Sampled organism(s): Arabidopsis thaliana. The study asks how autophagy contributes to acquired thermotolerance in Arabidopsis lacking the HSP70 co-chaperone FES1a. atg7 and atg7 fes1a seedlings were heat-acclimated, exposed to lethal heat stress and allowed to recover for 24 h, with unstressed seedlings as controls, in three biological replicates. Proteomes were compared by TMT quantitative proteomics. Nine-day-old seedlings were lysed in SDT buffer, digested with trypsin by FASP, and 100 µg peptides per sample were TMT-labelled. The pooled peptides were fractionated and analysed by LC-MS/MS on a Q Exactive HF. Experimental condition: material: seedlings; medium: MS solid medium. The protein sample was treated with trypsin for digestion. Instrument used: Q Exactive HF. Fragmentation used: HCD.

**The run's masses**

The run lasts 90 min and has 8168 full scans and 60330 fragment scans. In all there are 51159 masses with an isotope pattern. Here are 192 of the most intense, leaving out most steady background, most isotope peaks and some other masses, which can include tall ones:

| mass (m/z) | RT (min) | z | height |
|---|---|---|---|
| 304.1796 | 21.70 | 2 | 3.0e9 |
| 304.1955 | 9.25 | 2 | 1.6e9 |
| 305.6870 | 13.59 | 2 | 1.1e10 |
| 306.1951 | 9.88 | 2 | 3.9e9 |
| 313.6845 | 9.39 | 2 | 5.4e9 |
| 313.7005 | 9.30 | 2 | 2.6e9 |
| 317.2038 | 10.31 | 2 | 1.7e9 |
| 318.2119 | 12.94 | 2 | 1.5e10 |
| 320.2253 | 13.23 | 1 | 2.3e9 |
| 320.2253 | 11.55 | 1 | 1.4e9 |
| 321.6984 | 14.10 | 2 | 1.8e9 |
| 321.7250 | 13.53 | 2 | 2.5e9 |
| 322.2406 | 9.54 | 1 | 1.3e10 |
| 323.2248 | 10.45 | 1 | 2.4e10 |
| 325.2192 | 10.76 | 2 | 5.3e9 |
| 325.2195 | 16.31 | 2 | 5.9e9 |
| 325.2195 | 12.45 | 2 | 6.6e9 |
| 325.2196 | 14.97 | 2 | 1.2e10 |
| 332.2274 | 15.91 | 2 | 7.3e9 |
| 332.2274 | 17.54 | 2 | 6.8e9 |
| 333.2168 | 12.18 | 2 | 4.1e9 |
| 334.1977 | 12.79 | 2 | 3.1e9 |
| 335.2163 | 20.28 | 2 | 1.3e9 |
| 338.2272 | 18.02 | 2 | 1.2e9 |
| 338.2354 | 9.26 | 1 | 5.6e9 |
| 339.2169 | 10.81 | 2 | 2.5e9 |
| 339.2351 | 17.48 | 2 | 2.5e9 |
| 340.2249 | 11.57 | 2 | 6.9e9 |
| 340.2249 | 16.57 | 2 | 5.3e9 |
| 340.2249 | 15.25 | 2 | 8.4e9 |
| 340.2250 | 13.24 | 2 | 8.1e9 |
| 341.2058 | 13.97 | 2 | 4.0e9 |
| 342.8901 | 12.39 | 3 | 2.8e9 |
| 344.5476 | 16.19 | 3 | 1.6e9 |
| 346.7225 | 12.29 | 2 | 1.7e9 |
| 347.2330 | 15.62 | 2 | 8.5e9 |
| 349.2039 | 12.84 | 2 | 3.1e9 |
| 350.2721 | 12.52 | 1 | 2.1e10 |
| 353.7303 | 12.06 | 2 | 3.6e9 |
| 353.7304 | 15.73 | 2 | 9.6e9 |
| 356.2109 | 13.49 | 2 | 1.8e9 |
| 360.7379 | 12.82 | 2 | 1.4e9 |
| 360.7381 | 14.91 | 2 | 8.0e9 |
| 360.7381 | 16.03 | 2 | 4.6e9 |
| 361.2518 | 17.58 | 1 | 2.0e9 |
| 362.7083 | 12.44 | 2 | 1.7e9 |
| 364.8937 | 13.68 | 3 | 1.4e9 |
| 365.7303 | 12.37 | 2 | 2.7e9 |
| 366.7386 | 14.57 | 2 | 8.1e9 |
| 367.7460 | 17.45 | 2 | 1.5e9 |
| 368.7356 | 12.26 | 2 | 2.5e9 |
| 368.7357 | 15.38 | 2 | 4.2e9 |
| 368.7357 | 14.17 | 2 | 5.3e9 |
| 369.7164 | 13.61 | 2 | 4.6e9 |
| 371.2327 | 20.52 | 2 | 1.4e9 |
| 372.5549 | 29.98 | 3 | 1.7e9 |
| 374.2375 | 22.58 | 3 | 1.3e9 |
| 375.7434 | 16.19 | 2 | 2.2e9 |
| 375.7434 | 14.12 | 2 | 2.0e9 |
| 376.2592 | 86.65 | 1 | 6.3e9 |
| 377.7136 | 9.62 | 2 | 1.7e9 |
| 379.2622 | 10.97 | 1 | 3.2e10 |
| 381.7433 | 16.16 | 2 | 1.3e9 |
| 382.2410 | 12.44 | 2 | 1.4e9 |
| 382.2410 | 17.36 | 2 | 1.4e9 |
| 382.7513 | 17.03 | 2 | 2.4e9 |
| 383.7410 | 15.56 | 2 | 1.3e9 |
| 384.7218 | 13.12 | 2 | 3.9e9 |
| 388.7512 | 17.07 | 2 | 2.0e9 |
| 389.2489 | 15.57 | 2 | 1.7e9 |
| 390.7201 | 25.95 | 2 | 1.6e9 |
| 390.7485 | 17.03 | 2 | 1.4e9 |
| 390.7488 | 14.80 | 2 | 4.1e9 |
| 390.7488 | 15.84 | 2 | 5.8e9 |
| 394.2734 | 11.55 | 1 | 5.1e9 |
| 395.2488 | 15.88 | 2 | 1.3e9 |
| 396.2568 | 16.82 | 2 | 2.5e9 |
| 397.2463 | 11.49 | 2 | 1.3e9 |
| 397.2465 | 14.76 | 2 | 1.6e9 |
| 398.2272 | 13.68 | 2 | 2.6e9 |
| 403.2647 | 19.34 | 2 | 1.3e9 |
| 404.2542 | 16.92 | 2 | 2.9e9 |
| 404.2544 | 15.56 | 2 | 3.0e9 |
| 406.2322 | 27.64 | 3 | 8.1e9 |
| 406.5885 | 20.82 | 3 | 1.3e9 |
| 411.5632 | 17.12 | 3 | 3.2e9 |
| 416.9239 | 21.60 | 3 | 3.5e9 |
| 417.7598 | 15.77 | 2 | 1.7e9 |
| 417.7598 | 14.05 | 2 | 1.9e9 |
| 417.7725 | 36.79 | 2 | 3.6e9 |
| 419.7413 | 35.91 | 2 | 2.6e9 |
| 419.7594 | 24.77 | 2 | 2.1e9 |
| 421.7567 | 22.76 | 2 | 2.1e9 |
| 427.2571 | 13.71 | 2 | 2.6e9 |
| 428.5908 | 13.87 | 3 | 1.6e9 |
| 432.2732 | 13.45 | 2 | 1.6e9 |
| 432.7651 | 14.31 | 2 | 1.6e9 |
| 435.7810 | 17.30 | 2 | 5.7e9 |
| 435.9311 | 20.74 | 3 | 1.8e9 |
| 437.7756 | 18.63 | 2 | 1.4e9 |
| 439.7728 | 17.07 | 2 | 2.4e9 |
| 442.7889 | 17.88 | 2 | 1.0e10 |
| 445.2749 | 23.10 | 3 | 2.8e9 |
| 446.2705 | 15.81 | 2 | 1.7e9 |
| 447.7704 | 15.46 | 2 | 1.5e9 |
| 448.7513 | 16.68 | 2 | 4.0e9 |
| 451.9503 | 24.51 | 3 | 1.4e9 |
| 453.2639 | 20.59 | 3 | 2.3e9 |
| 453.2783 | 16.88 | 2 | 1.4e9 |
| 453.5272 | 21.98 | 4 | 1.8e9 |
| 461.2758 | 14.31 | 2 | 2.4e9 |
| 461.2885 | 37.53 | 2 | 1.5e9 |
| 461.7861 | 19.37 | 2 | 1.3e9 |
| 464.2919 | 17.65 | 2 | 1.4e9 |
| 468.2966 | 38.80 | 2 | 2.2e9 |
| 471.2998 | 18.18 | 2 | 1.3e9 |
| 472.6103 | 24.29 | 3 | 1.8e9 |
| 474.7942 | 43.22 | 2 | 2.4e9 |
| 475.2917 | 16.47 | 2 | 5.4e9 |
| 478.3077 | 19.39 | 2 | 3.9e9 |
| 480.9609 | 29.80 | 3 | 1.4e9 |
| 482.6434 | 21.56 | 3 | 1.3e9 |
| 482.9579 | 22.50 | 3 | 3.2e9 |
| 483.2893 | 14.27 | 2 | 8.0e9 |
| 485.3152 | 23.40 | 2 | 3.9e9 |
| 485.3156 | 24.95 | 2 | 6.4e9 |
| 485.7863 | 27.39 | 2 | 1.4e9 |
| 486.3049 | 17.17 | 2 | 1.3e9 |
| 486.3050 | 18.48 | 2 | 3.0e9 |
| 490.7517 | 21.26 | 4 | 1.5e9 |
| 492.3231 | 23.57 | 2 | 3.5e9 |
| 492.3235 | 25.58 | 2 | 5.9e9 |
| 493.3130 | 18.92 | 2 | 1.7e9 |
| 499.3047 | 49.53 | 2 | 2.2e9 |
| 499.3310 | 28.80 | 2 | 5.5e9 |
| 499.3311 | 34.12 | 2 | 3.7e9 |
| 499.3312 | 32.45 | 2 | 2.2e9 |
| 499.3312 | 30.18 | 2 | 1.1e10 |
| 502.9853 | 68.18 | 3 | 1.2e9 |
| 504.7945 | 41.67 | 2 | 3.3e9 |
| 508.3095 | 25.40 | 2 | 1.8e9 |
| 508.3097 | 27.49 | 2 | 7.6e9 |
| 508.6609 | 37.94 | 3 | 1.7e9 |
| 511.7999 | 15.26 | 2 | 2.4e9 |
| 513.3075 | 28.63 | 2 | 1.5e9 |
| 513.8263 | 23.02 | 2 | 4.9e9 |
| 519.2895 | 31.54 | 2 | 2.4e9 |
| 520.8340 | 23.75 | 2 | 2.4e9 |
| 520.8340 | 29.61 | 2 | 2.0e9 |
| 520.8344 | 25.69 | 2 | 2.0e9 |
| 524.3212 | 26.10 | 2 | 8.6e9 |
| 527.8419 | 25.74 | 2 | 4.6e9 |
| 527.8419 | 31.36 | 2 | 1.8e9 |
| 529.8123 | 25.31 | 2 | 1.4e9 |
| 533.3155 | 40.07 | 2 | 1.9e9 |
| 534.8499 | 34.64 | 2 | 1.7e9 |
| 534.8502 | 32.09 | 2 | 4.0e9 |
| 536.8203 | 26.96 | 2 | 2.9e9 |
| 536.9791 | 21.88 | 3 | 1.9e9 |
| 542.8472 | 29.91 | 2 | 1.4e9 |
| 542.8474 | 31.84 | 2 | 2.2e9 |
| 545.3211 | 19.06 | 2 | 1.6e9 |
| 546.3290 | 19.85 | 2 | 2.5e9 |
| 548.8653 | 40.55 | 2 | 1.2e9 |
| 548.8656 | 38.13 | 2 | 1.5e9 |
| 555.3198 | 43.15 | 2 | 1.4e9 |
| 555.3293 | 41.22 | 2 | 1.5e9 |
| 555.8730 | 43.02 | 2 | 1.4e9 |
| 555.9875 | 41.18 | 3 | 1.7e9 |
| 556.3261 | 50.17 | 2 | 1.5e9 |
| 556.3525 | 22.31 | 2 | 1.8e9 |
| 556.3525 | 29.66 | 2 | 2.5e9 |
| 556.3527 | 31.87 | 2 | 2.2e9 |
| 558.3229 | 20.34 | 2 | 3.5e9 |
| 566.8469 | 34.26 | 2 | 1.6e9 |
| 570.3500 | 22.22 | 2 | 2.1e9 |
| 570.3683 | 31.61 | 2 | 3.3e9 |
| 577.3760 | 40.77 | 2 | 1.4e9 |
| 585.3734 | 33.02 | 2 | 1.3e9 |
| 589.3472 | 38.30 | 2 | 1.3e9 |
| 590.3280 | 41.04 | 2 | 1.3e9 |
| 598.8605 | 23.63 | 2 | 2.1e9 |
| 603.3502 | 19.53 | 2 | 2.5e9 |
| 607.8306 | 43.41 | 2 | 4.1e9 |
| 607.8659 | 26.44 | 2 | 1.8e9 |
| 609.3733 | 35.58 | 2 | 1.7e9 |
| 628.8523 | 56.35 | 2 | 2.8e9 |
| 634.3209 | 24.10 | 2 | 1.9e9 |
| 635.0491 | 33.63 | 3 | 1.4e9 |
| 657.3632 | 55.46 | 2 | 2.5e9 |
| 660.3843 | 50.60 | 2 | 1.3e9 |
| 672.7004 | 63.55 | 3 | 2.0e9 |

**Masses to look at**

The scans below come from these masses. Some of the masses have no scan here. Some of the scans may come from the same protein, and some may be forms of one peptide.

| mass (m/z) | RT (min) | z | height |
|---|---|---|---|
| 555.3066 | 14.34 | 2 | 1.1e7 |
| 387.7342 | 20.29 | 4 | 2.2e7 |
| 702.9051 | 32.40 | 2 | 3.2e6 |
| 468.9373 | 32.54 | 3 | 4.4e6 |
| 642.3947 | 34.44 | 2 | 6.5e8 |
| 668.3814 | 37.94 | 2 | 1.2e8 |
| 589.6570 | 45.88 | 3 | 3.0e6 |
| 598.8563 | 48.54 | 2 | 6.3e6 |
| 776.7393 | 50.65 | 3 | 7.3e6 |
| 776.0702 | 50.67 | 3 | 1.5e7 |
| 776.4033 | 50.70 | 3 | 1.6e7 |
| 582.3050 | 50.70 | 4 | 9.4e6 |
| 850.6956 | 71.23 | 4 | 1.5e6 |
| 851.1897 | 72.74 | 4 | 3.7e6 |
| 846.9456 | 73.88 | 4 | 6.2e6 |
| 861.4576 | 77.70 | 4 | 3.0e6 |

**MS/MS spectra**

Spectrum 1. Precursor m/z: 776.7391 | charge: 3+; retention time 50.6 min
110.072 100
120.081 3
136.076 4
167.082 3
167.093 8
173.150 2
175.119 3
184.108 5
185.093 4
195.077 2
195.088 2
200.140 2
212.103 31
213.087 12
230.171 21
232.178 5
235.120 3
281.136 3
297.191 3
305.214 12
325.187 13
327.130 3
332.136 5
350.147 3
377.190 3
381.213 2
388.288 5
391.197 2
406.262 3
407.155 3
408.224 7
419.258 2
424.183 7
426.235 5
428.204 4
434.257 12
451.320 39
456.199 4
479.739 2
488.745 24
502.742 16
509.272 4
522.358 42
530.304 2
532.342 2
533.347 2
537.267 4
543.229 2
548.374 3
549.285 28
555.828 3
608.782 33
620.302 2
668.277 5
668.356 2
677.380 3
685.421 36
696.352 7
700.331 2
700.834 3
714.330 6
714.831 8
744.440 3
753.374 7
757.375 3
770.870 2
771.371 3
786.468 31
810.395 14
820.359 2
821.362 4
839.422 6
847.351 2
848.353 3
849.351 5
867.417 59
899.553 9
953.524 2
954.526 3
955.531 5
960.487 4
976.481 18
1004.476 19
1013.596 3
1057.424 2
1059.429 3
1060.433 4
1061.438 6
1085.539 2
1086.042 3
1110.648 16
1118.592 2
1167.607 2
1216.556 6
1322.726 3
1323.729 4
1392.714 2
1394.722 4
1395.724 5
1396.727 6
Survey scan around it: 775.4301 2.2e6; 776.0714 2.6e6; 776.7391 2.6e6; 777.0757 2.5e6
Identified fragments:
110.07 H immonium
867.42 b6
522.36 y2
451.32 y1
685.42 y3
608.78 b9(2+)
786.47 y4
212.10 internal-PN
549.29 b2
1004.48 b7
976.48 a7
502.74 b7(2+)
1110.65 y7
810.40 b5
325.19 internal-PNL
434.26 b1
213.09 internal-PD
305.21 intact tag
899.55 y5
167.09 internal-GH-CO
714.83 b11(2+) 13C
424.18 internal-PDPN
696.35 b3
753.37 b4
1216.56 b9
839.42 a6
714.33 b11(2+)
184.11 internal-PN-CO
426.24 internal-PNLT
537.27 internal-PDPNL
136.08 Y immonium
1323.73 y9 13C
185.09 internal-PD-CO
1322.73 y9
350.15 internal-HPD
120.08 F immonium
1013.60 y6
327.13 internal-DPN
235.12 internal-HP
406.26 a1
771.37 b12(2+) 13C
555.83 y7(2+)
770.87 b12(2+)
668.36 a3
195.09 internal-GH
Possible identities: {"[+304.2071]-EDFGGGHPDPNLTYAK[+304.2071] picked at isotope +2": "99%"}

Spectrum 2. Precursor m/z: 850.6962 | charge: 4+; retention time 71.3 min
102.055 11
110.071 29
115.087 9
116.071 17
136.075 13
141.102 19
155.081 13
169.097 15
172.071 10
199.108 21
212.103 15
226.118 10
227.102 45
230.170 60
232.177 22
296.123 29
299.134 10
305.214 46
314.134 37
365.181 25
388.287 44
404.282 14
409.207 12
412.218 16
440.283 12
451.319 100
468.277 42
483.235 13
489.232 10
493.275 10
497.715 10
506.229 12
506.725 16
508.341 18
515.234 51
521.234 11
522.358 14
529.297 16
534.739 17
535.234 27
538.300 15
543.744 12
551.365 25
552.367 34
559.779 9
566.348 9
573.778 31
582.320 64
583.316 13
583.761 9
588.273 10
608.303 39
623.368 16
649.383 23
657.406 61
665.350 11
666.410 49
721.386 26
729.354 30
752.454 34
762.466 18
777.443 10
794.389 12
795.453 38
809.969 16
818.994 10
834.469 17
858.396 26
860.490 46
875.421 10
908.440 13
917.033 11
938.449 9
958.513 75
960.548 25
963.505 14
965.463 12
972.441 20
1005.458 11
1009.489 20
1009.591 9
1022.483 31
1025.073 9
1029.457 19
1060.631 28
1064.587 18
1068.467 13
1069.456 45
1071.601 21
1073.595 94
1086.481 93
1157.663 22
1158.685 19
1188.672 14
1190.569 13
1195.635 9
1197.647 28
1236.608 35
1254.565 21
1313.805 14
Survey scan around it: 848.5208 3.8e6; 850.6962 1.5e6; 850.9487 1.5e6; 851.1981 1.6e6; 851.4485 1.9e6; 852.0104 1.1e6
Identified fragments:
451.32 y1
1073.60 y13(2+)
1086.48 b7
958.51 y5
582.32 b2
666.41 y3
860.49 y9(2+)
305.21 intact tag
227.10 internal-PE
1069.46 b7-NH3
468.28 b1
795.45 y4
314.13 internal-PES
752.45 y7(2+)
552.37 y2
1022.48 b7-CH4SO
729.35 b3
296.12 internal-PES-H2O
858.40 b4
960.55 y11(2+)
649.38 y3-NH3
1254.57 b9
199.11 internal-PE-CO
1071.60 y6
972.44 b5
1029.46 b6
141.10 internal-PA-CO
1064.59 y13-H2O(2+)
762.47 internal-ITDK[+304.2071]
809.97 y8(2+)
169.10 internal-PA
212.10 internal-GGP
136.08 Y immonium
1190.57 b9-CH4SO
155.08 internal-GP
1068.47 b7-H2O
908.44 b5-CH4SO
965.46 b6-CH4SO
440.28 a1
102.06 E immonium
917.03 y10(2+)
172.07 internal-NG
226.12 internal-GPA
777.44 y4-H2O
1025.07 y12(2+)
Possible identities: {"[+304.2071]-YNM[+15.9949]ENGGPAPESITDK[+304.2071]IYENTK[+304.2071]": "99%"}

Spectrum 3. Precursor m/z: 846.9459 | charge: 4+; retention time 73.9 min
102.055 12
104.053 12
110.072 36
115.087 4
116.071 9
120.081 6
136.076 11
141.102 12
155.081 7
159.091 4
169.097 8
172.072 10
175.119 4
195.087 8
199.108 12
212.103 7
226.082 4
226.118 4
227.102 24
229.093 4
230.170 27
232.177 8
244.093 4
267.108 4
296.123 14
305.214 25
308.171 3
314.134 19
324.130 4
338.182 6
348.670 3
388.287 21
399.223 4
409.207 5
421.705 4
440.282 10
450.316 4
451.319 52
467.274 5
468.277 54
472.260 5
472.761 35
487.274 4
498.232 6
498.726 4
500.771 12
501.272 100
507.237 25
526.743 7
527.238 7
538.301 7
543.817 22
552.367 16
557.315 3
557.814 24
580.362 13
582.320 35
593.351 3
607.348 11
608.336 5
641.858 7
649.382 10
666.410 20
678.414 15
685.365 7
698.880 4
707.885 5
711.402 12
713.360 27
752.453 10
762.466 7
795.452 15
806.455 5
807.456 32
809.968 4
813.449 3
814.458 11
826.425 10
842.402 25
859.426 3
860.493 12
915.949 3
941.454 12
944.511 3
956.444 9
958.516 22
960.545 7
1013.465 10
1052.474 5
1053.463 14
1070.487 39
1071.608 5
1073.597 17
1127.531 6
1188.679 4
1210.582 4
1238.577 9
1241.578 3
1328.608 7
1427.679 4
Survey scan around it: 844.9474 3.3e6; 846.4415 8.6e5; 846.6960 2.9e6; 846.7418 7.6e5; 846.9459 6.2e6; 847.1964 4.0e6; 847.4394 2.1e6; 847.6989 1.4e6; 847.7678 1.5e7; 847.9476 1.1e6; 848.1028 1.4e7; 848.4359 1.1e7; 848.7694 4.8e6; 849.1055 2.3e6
Identified fragments:
468.28 b1
451.32 y1
1070.49 b7
582.32 b2
713.36 b3
305.21 intact tag
842.40 b4
958.52 y5
666.41 y3
314.13 internal-PES
1073.60 y13(2+)
552.37 y2
795.45 y4
296.12 internal-PES-H2O
1053.46 b7-NH3
860.49 y9(2+)
104.05 M immonium
102.06 E immonium
136.08 Y immonium
440.28 a1
752.45 y7(2+)
1013.47 b6
649.38 y3-NH3
956.44 b5
1238.58 b9
685.37 a3
212.10 internal-GGP
960.55 y11(2+)
762.47 internal-ITDK[+304.2071]
1052.47 b7-H2O
1071.61 y6
809.97 y8(2+)
226.12 internal-GPA
1210.58 a9
229.09 internal-NGG
Possible identities: {"[+304.2071]-YNMENGGPAPESITDK[+304.2071]IYENTK[+304.2071] picked at isotope +1": "99%"}

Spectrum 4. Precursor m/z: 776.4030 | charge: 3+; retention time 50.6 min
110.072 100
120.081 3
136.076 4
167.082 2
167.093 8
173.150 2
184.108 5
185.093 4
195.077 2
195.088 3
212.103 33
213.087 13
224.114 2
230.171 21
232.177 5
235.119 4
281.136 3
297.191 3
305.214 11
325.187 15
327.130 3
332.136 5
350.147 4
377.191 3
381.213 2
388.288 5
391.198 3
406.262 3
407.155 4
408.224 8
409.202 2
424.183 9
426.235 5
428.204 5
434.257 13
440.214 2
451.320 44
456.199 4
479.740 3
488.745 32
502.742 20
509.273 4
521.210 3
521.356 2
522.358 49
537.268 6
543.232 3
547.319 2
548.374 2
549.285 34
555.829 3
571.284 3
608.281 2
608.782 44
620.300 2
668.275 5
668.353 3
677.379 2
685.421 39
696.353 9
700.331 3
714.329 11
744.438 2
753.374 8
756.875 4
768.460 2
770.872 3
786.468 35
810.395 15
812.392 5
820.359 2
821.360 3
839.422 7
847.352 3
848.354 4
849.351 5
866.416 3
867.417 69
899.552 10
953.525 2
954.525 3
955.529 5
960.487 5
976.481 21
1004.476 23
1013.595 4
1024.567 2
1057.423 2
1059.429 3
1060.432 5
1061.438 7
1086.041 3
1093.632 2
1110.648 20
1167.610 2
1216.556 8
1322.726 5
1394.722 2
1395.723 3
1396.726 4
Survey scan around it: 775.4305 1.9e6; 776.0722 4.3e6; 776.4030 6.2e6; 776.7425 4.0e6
Identified fragments:
110.07 H immonium
867.42 b6
522.36 y2
608.78 b9(2+)
451.32 y1
685.42 y3
786.47 y4
549.29 b2
212.10 internal-PN
1004.48 b7
976.48 a7
1110.65 y7
502.74 b7(2+)
325.19 internal-PNL
810.40 b5
434.26 b1
213.09 internal-PD
305.21 intact tag
714.33 b11(2+)
899.55 y5
696.35 b3
424.18 internal-PDPN
1216.56 b9
167.09 internal-GH-CO
753.37 b4
839.42 a6
537.27 internal-PDPNL
426.24 internal-PNLT
184.11 internal-PN-CO
812.39 b13-H2O(2+)
1322.73 y9
185.09 internal-PD-CO
136.08 Y immonium
350.15 internal-HPD
1013.60 y6
235.12 internal-HP
120.08 F immonium
327.13 internal-DPN
555.83 y7(2+)
770.87 b12(2+)
668.35 a3
406.26 a1
195.09 internal-GH
1093.63 y7-NH3
768.46 y4-H2O
440.21 internal-DPNL
547.32 y7-NH3(2+)
Possible identities: {"[+304.2071]-EDFGGGHPDPNLTYAK[+304.2071] picked at isotope +1": "99%"}

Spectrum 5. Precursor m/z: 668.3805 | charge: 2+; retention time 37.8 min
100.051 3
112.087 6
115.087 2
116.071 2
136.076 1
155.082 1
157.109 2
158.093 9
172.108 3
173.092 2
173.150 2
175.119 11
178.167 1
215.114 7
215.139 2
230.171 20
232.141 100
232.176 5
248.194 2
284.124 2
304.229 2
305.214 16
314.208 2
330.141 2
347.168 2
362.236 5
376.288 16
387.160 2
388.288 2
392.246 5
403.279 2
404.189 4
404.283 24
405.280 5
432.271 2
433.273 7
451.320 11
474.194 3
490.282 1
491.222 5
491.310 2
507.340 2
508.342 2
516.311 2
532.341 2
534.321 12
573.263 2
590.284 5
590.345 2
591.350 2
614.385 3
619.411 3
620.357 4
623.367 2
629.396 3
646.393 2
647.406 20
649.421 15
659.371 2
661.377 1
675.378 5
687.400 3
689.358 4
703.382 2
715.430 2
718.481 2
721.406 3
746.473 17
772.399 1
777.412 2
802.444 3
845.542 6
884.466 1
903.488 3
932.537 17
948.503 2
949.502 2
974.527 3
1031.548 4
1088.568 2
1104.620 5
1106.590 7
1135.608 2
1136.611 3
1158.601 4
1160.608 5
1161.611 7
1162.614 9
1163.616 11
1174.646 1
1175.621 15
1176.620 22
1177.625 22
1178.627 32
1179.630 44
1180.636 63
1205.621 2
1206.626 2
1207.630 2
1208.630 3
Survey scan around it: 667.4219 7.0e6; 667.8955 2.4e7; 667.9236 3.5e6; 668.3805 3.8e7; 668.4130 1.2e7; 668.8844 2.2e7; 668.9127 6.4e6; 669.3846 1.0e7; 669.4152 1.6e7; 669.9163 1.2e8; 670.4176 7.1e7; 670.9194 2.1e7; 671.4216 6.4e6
Identified fragments:
232.14 y2
647.41 b4
746.47 b5
305.21 intact tag
534.32 b3
175.12 y1
158.09 y1-NH3
215.11 y2-NH3
433.27 b2
845.54 b6
112.09 R-NH3 immonium
491.22 y5
590.28 y6
362.24 b1
1104.62 b9
405.28 a2
689.36 y7
404.19 y4
474.19 y5-NH3
802.44 y8
619.41 a4
903.49 y9
974.53 y10
629.40 b4-H2O
330.14 y3-NH3
347.17 y3
659.37 p-H2O(2+)
516.31 b3-H2O
387.16 y4-NH3
157.11 y1-H2O
718.48 a5
573.26 y6-NH3
314.21 internal-TLV
Possible identities: {"[+304.2071]-GATLVVSGDGR": "99%"}

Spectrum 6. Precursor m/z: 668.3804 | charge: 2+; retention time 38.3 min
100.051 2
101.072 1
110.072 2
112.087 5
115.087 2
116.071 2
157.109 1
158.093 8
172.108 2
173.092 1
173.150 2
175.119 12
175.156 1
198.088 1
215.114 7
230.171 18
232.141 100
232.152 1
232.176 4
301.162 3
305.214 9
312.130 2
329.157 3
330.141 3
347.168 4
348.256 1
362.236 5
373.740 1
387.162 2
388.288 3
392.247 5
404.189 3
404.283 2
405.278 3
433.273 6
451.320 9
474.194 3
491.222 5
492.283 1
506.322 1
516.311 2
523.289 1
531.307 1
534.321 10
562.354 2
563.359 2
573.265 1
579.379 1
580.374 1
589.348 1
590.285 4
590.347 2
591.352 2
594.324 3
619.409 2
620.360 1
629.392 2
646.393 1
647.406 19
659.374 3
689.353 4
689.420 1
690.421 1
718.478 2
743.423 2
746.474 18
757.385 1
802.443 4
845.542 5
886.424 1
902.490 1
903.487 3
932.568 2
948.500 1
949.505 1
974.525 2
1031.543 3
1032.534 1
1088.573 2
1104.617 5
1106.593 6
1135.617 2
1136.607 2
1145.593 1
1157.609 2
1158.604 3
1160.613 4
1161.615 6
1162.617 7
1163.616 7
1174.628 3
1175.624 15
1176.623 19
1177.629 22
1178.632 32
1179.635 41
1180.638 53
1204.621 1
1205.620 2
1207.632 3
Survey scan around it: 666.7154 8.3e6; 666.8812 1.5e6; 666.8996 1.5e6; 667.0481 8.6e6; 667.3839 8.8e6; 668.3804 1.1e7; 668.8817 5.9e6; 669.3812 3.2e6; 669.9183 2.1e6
Same precursor as scan 5. Shared peaks include that scan's y3, y4, y5, y6, y7, y8, y9 and y10.
Identified fragments:
232.14 y2
647.41 b4
746.47 b5
175.12 y1
534.32 b3
305.21 intact tag
158.09 y1-NH3
215.11 y2-NH3
433.27 b2
112.09 R-NH3 immonium
845.54 b6
1104.62 b9
491.22 y5
362.24 b1
590.29 y6
689.35 y7
802.44 y8
347.17 y3
330.14 y3-NH3
474.19 y5-NH3
404.19 y4
903.49 y9
329.16 y3-H2O
659.37 p-H2O(2+)
405.28 a2
619.41 a4
974.53 y10
932.57 b7
516.31 b3-H2O
718.48 a5
629.39 b4-H2O
387.16 y4-NH3
157.11 y1-H2O
573.27 y6-NH3
173.09 internal-AT
506.32 a3
Possible identities: {"[+304.2071]-GATLVVSGDGR": "99%"}

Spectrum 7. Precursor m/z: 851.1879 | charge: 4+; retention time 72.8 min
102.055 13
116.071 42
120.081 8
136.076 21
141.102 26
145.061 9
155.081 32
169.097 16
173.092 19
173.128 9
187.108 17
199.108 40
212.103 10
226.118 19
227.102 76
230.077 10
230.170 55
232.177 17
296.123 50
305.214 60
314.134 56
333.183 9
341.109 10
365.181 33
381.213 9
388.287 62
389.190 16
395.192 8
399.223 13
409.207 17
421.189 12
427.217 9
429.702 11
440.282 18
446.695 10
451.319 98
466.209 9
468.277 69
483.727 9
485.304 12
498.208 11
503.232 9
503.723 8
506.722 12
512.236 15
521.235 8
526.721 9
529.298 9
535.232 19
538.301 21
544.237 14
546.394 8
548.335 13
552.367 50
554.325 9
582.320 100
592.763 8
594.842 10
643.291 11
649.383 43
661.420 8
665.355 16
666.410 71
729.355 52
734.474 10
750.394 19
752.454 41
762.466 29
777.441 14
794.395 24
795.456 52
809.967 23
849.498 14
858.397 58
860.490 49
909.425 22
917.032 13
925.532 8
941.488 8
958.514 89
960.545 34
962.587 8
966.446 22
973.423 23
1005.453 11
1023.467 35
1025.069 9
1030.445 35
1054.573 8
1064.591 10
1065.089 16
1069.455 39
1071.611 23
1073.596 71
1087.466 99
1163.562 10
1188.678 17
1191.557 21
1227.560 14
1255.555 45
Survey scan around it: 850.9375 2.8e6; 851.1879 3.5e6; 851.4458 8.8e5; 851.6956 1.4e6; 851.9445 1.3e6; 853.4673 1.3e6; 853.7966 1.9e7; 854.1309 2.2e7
Identified fragments:
582.32 b2
1087.47 b7
451.32 y1
958.51 y5
227.10 internal-PE
1073.60 y13(2+)
666.41 y3
468.28 b1
305.21 intact tag
858.40 b4
314.13 internal-PES
729.36 b3
795.46 y4
552.37 y2
296.12 internal-PES-H2O
860.49 y9(2+)
1255.56 b9
649.38 y3-NH3
752.45 y7(2+)
199.11 internal-PE-CO
1069.46 b7-H2O
1030.45 b6
1023.47 b7-CH4SO
960.55 y11(2+)
155.08 internal-GP
762.47 internal-ITDK[+304.2071]
141.10 internal-PA-CO
794.40 b4-CH4SO
973.42 b5
809.97 y8(2+)
909.43 b5-CH4SO
966.45 b6-CH4SO
1191.56 b9-CH4SO
136.08 Y immonium
226.12 internal-GPA
440.28 a1
665.36 b3-CH4SO
169.10 internal-PA
1065.09 y13-NH3(2+)
777.44 y4-H2O
1227.56 a9
102.06 E immonium
548.34 internal-DK[+304.2071]
917.03 y10(2+)
643.29 internal-PESITD
212.10 internal-GGP
1064.59 y13-H2O(2+)
230.08 internal-N[+0.9840]GG
1025.07 y12(2+)
427.22 internal-PESI
554.33 a2
395.19 internal-PAPE
661.42 internal-DK[+304.2071]I
1054.57 y6-NH3
941.49 y5-NH3
546.39 internal-K[+304.2071]I
Possible identities: {"[+304.2071]-YNM[+15.9949]EN[+0.9840]GGPAPESITDK[+304.2071]IYENTK[+304.2071] picked at isotope +1": "90%"}

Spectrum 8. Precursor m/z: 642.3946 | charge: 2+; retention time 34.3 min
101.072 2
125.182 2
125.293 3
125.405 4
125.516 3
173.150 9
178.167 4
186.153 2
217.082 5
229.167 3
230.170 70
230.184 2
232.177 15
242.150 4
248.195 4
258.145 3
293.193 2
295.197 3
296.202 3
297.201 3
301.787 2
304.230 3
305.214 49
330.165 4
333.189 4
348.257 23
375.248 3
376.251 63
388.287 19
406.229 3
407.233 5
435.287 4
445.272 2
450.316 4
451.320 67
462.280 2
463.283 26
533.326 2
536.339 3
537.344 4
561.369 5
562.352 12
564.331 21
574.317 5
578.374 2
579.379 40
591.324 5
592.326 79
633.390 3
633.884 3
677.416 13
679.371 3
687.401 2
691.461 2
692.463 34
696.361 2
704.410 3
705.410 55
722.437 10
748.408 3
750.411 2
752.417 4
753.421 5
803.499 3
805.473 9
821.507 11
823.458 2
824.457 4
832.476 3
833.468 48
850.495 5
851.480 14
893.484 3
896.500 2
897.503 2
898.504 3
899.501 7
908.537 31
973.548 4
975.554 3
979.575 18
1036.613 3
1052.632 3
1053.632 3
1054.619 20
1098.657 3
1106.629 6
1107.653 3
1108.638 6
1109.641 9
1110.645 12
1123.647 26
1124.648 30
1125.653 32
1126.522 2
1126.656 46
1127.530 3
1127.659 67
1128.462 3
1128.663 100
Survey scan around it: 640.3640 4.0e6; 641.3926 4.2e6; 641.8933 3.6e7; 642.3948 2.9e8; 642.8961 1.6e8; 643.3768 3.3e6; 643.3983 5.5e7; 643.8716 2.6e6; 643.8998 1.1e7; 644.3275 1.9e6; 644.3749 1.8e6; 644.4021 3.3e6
Identified fragments: no ion series assigned
Possible identities: no confident match

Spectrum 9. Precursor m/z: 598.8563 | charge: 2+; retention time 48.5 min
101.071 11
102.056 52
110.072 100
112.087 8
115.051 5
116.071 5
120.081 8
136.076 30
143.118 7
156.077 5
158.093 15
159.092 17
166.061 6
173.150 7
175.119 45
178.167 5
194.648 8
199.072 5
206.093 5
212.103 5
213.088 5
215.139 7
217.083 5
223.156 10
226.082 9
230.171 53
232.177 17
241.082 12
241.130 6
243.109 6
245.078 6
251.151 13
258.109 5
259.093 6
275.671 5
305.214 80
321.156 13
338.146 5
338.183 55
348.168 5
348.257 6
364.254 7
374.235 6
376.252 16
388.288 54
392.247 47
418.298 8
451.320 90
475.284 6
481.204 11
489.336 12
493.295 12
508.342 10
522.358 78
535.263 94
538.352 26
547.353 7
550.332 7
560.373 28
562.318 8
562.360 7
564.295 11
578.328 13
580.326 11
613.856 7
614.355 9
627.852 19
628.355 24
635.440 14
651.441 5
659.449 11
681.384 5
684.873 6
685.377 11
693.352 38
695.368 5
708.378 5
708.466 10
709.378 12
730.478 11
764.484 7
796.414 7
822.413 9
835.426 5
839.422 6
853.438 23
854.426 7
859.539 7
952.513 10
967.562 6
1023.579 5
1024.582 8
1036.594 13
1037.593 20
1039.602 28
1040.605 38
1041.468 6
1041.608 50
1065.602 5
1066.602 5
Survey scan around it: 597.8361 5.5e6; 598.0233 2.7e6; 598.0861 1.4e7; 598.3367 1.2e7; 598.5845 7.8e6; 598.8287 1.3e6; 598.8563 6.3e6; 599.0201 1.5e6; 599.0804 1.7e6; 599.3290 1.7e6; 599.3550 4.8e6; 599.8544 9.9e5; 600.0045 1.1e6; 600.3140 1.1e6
Identified fragments:
305.21 intact tag
338.18 y2
102.06 E immonium
175.12 y1
136.08 Y immonium
560.37 b3
376.25 b1
158.09 y1-NH3
321.16 y2-NH3
489.34 b2
730.48 b5
659.45 b4
112.09 R-NH3 immonium
348.26 a1
Possible identities: {"[+304.2071]-ALAVAEYR": "90%"}

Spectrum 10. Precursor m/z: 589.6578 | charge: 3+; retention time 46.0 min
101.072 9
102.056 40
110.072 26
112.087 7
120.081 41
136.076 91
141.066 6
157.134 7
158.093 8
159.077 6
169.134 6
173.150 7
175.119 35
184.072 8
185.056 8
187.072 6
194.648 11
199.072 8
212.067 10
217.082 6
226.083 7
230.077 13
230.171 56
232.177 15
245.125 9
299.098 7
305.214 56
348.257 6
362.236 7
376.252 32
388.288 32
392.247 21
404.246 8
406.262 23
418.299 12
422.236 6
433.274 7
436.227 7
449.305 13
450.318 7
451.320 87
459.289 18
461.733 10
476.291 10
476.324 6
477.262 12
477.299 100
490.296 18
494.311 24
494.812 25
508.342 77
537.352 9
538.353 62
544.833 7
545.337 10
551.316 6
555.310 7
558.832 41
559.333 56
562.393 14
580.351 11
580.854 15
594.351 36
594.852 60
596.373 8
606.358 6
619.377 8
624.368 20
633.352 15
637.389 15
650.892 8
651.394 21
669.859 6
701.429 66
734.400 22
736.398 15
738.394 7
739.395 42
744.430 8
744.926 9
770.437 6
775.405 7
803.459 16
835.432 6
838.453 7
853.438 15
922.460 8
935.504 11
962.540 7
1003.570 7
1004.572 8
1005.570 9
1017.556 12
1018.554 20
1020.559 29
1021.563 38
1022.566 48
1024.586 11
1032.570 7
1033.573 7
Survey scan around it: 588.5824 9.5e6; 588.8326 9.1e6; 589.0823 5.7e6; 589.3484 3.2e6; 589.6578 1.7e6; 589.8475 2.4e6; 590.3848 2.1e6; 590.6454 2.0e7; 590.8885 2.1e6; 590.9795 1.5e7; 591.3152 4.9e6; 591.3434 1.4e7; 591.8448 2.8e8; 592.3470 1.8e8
Identified fragments: no ion series assigned
Possible identities: not identified

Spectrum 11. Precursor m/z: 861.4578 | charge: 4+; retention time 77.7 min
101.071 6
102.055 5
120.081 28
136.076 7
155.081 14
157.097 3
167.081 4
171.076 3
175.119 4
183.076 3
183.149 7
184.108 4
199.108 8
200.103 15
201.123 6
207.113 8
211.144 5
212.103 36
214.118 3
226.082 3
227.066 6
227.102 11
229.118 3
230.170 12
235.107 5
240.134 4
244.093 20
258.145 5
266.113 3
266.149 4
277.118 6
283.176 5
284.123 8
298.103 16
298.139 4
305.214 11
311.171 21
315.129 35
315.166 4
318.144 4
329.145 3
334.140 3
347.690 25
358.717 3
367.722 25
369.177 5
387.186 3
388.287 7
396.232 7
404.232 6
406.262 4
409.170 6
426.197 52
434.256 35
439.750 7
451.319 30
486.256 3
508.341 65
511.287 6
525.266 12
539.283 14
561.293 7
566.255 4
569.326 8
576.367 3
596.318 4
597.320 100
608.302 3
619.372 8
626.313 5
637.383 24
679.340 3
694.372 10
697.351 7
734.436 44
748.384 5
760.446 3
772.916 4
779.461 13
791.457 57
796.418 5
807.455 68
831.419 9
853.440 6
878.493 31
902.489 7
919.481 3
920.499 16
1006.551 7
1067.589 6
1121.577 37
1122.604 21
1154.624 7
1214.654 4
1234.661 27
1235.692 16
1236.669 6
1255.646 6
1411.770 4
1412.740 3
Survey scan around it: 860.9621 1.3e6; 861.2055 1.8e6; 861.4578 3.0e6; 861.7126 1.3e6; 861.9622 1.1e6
Identified fragments:
597.32 b2
807.46 b4
508.34 y2
791.46 y5
426.20 internal-PNVD
734.44 y4
1121.58 b7
212.10 internal-PN
315.13 internal-AQD
434.26 b1
878.49 b5
451.32 y1
120.08 F immonium
1234.66 b8
367.72 y4(2+)
637.38 y3
311.17 internal-PNV
244.09 internal-QD
920.50 y6
200.10 internal-AQ
539.28 internal-PNVDI
155.08 internal-GP
779.46 a4
525.27 internal-PIAQD
305.21 intact tag
227.10 internal-PE
694.37 b3
619.37 y3-H2O
199.11 internal-PE-CO
207.11 internal-SF-CO
284.12 internal-EGP
569.33 a2
136.08 Y immonium
396.23 y5(2+)
902.49 y6-H2O
1006.55 b6
183.15 internal-PI-CO
201.12 internal-IS
277.12 internal-FE
101.07 Q immonium
1255.65 y9
258.15 internal-SAV
626.31 internal-PNVDIS
211.14 internal-PI
102.06 E immonium
235.11 internal-SF
184.11 internal-PN-CO
406.26 a1
240.13 internal-SAV-H2O
315.17 internal-SAVG
358.72 y4-H2O(2+)
157.10 internal-VG
229.12 internal-DL
387.19 internal-DISA
329.15 internal-NVD
334.14 internal-FEG
266.11 internal-EGP-H2O
214.12 internal-NV
Possible identities: {"[+304.2071]-EYPIAQDLPNVDISAVGVTSFEGPEGK[+304.2071] picked at isotope +2": "95%"}

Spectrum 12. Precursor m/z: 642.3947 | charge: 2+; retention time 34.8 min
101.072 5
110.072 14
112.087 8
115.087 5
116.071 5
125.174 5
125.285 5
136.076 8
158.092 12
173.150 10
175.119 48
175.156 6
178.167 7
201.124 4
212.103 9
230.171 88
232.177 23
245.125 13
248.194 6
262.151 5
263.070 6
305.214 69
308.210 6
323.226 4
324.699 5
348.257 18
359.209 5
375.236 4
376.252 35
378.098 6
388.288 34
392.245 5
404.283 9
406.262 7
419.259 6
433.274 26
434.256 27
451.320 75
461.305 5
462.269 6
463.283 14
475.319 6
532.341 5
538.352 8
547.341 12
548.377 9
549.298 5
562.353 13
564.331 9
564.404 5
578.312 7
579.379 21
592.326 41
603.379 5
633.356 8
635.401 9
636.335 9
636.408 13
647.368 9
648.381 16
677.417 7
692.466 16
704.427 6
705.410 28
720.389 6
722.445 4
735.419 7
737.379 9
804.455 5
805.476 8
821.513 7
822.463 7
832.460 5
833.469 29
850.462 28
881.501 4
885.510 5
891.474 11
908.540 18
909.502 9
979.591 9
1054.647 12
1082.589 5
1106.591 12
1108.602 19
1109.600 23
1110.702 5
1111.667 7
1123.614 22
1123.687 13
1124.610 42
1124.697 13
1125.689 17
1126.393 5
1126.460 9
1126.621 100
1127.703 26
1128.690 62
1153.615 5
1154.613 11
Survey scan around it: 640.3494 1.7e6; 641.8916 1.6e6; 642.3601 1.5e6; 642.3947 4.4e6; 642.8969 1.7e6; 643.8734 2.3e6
Identified fragments:
451.32 y1
305.21 intact tag
376.25 b1
833.47 b6
705.41 y4-NH3
348.26 a1
908.54 y6
463.28 b2
562.35 b3
635.40 y3
548.38 y2
805.48 a6
821.51 y5
704.43 y4-H2O
722.45 y4
Possible identities: {"[+304.2071]-ASVSSPK[+304.2071]": "80%"}

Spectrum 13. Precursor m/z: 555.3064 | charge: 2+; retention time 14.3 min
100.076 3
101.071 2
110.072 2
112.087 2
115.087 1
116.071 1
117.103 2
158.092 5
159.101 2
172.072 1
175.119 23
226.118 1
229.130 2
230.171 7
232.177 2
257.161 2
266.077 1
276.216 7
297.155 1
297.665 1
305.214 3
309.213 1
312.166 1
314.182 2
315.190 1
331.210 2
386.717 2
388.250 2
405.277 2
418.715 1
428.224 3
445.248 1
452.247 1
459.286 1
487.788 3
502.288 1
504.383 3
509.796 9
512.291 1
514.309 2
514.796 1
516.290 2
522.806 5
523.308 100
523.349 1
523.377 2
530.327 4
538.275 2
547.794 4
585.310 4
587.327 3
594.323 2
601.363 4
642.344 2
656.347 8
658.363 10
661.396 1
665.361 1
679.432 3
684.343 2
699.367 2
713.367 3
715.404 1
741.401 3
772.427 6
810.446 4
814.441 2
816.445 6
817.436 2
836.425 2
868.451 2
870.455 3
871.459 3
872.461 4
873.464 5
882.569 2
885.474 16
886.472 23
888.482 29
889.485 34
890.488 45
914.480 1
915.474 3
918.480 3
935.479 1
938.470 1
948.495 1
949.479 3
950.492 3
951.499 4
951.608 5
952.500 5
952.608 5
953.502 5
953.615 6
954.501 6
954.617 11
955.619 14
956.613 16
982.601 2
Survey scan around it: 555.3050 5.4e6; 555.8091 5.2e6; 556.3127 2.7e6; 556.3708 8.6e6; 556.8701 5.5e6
Identified fragments:
523.31 p-CH4SO(2+)
175.12 y1
658.36 y7
772.43 b6-CH4SO
158.09 y1-NH3
601.36 b4-CH4SO
530.33 b3-CH4SO
305.21 intact tag
587.33 y6
428.22 y4-NH3
112.09 R-NH3 immonium
516.29 y5
836.43 b6
314.18 y3-NH3
331.21 y3
257.16 y2-NH3
594.32 b3
715.40 b5-CH4SO
459.29 b2-CH4SO
665.36 b4
445.25 y4
452.25 b1
Possible identities: {"[+304.2071]-M[+15.9949]AAANGVR": "90%"}

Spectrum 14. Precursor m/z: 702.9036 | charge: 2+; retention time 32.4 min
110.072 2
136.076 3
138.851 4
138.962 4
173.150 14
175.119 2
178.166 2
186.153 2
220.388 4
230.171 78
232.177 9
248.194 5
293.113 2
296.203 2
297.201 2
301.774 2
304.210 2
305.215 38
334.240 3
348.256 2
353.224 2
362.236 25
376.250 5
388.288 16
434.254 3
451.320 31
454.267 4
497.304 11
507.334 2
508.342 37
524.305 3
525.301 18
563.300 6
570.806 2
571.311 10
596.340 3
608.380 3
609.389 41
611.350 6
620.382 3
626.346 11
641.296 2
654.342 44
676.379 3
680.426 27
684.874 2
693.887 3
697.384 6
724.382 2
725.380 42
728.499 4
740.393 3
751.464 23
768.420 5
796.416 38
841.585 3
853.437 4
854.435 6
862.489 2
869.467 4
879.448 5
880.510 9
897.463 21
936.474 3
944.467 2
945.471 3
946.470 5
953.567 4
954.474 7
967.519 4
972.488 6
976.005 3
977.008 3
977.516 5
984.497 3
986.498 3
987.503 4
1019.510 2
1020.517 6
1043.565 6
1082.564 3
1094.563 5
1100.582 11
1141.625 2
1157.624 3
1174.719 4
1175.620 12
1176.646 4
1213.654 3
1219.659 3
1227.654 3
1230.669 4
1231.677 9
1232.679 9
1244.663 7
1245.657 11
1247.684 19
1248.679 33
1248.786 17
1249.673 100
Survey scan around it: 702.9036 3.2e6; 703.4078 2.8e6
Identified fragments:
654.34 b3
725.38 b4
609.39 y3
305.22 intact tag
796.42 b5
508.34 y2
451.32 y1
680.43 y4
362.24 b1
751.46 y5
897.46 b6
525.30 b2
497.30 a2
626.35 a3
880.51 y6
1043.57 y7
697.38 a4
879.45 b6-H2O
768.42 a5
869.47 a6
936.47 b7-H2O
136.08 Y immonium
334.24 a1
862.49 y6-H2O
293.11 internal-YE
Possible identities: {"[+304.2071]-GYEAATGK[+304.2071]": "99%"}

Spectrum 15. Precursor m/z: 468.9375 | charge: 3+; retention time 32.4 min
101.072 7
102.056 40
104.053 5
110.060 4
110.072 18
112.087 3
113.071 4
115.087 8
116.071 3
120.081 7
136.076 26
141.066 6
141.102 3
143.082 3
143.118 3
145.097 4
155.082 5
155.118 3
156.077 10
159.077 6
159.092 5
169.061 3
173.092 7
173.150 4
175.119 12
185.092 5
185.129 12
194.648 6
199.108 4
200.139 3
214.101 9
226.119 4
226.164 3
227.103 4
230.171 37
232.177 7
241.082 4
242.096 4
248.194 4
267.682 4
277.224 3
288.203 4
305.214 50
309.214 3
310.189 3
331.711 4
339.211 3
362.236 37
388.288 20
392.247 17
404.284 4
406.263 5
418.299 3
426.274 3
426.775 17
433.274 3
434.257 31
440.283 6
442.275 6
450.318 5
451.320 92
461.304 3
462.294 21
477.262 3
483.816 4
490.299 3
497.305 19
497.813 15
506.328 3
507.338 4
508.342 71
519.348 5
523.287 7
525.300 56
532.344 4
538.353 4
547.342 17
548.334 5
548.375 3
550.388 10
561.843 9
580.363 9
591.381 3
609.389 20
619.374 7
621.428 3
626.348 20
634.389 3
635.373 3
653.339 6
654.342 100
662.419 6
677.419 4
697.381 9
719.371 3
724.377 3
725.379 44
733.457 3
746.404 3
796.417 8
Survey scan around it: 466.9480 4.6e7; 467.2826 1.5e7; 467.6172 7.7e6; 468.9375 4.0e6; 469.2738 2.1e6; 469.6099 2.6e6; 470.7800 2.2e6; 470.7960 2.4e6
The same neutral mass as scan 14, in a different charge state and at about the same time. The peaks in common include that scan's b1, b2, b3, b4, b5, y1, y2 and y3.
Identified fragments:
654.34 b3
451.32 y1
508.34 y2
525.30 b2
305.21 intact tag
725.38 b4
102.06 E immonium
362.24 b1
136.08 Y immonium
626.35 a3
609.39 y3
497.31 a2
697.38 a4
115.09 internal-AA-CO
796.42 b5
173.09 internal-AT
662.42 y4-H2O
141.07 internal-TG-H2O
159.08 internal-TG
155.08 internal-AT-H2O
331.71 y4-H2O(2+)
145.10 internal-AT-CO
143.08 internal-AA
591.38 y3-H2O
226.16 y1(2+)
733.46 y5-H2O
Possible identities: {"[+304.2071]-GYEAATGK[+304.2071]": "99%"}

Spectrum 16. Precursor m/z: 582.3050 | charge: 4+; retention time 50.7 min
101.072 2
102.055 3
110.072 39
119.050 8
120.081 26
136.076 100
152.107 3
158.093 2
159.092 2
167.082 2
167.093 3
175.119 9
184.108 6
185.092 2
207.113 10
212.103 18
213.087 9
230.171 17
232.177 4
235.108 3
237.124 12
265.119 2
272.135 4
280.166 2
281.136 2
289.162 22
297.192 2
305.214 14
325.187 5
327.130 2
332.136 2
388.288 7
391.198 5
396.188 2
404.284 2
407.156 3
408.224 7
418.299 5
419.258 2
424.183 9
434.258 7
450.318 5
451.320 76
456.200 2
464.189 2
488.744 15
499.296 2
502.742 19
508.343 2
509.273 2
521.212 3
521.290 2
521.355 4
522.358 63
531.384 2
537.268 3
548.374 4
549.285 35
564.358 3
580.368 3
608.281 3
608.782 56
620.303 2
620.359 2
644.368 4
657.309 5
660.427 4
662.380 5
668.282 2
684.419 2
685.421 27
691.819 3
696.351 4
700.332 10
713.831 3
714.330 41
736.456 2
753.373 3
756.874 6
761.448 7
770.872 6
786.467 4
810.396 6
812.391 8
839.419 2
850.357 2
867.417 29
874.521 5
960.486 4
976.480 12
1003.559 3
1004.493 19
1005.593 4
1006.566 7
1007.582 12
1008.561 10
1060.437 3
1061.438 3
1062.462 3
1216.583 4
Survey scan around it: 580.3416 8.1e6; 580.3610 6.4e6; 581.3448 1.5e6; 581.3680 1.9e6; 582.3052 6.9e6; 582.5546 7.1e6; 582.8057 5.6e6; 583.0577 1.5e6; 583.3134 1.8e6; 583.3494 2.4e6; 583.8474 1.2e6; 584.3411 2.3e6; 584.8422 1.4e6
Identified fragments:
136.08 Y immonium
451.32 y1
522.36 y2
608.78 b9(2+)
714.33 b11(2+)
110.07 H immonium
549.29 b2
867.42 b6
685.42 y3
120.08 F immonium
502.74 b7(2+)
212.10 internal-PN
305.21 intact tag
237.12 internal-TY-CO
207.11 internal-YA-CO
424.18 internal-PDPN
213.09 internal-PD
812.39 b13-H2O(2+)
434.26 b1
810.40 b5
184.11 internal-PN-CO
770.87 b12(2+)
657.31 b10(2+)
325.19 internal-PNL
696.35 b3
786.47 y4
235.11 internal-YA
753.37 b4
537.27 internal-PDPNL
102.06 E immonium
185.09 internal-PD-CO
327.13 internal-DPN
265.12 internal-TY
839.42 a6
521.29 a2
Possible identities: {"[+304.2071]-EDFGGGHPDPNLTYAK[+304.2071]": "99%"}

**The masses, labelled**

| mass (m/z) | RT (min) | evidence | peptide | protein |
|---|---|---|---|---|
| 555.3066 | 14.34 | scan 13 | [+304.2071]-M[+15.9949]AAANGVR | At1g23190 (or a close relative) |
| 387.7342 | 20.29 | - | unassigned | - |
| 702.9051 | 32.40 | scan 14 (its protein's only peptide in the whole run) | [+304.2071]-GYEAATGK[+304.2071] | SBT1.3 (rests on one peptide) |
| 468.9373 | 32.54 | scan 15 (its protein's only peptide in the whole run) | [+304.2071]-GYEAATGK[+304.2071] | SBT1.3 (rests on one peptide) |
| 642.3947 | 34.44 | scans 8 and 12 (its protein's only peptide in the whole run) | [+304.2071]-ASVSSPK[+304.2071] (uncertain) | KEG, if the peptide is right (rests on one peptide) |
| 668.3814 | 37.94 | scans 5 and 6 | [+304.2071]-GATLVVSGDGR | At1g23190 (or a close relative) |
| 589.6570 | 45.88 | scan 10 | unassigned | - |
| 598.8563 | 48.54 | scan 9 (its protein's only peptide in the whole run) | [+304.2071]-ALAVAEYR | NUDT19 (rests on one peptide) |
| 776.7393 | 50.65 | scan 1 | [+304.2071]-EDFGGGHPDPNLTYAK[+304.2071] picked at isotope +2 | At1g23190 (or a close relative) |
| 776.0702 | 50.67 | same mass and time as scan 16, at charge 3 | [+304.2071]-EDFGGGHPDPNLTYAK[+304.2071] | At1g23190 (or a close relative) |
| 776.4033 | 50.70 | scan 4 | [+304.2071]-EDFGGGHPDPNLTYAK[+304.2071] picked at isotope +1 | At1g23190 (or a close relative) |
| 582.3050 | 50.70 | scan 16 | [+304.2071]-EDFGGGHPDPNLTYAK[+304.2071] | At1g23190 (or a close relative) |
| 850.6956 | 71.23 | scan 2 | [+304.2071]-YNM[+15.9949]ENGGPAPESITDK[+304.2071]IYENTK[+304.2071] | At1g23190 (or a close relative) |
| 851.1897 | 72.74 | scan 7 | [+304.2071]-YNM[+15.9949]EN[+0.9840]GGPAPESITDK[+304.2071]IYENTK[+304.2071] picked at isotope +1 | At1g23190 (or a close relative) |
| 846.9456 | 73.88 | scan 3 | [+304.2071]-YNMENGGPAPESITDK[+304.2071]IYENTK[+304.2071] picked at isotope +1 | At1g23190 (or a close relative) |
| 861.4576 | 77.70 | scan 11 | [+304.2071]-EYPIAQDLPNVDISAVGVTSFEGPEGK[+304.2071] picked at isotope +2 | At1g23190 |

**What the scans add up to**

- Scans 1, 2, 3, 4, 5, 6, 7, 11, 13 and 16: 5 peptides of Probable phosphoglucomutase, cytoplasmic 1 (At1g23190, O49299). These scans cover residues 54-64, 77-84, 137-158, 162-188 and 259-274 of its 583 residues. 4 of the peptides could also come from a close relative.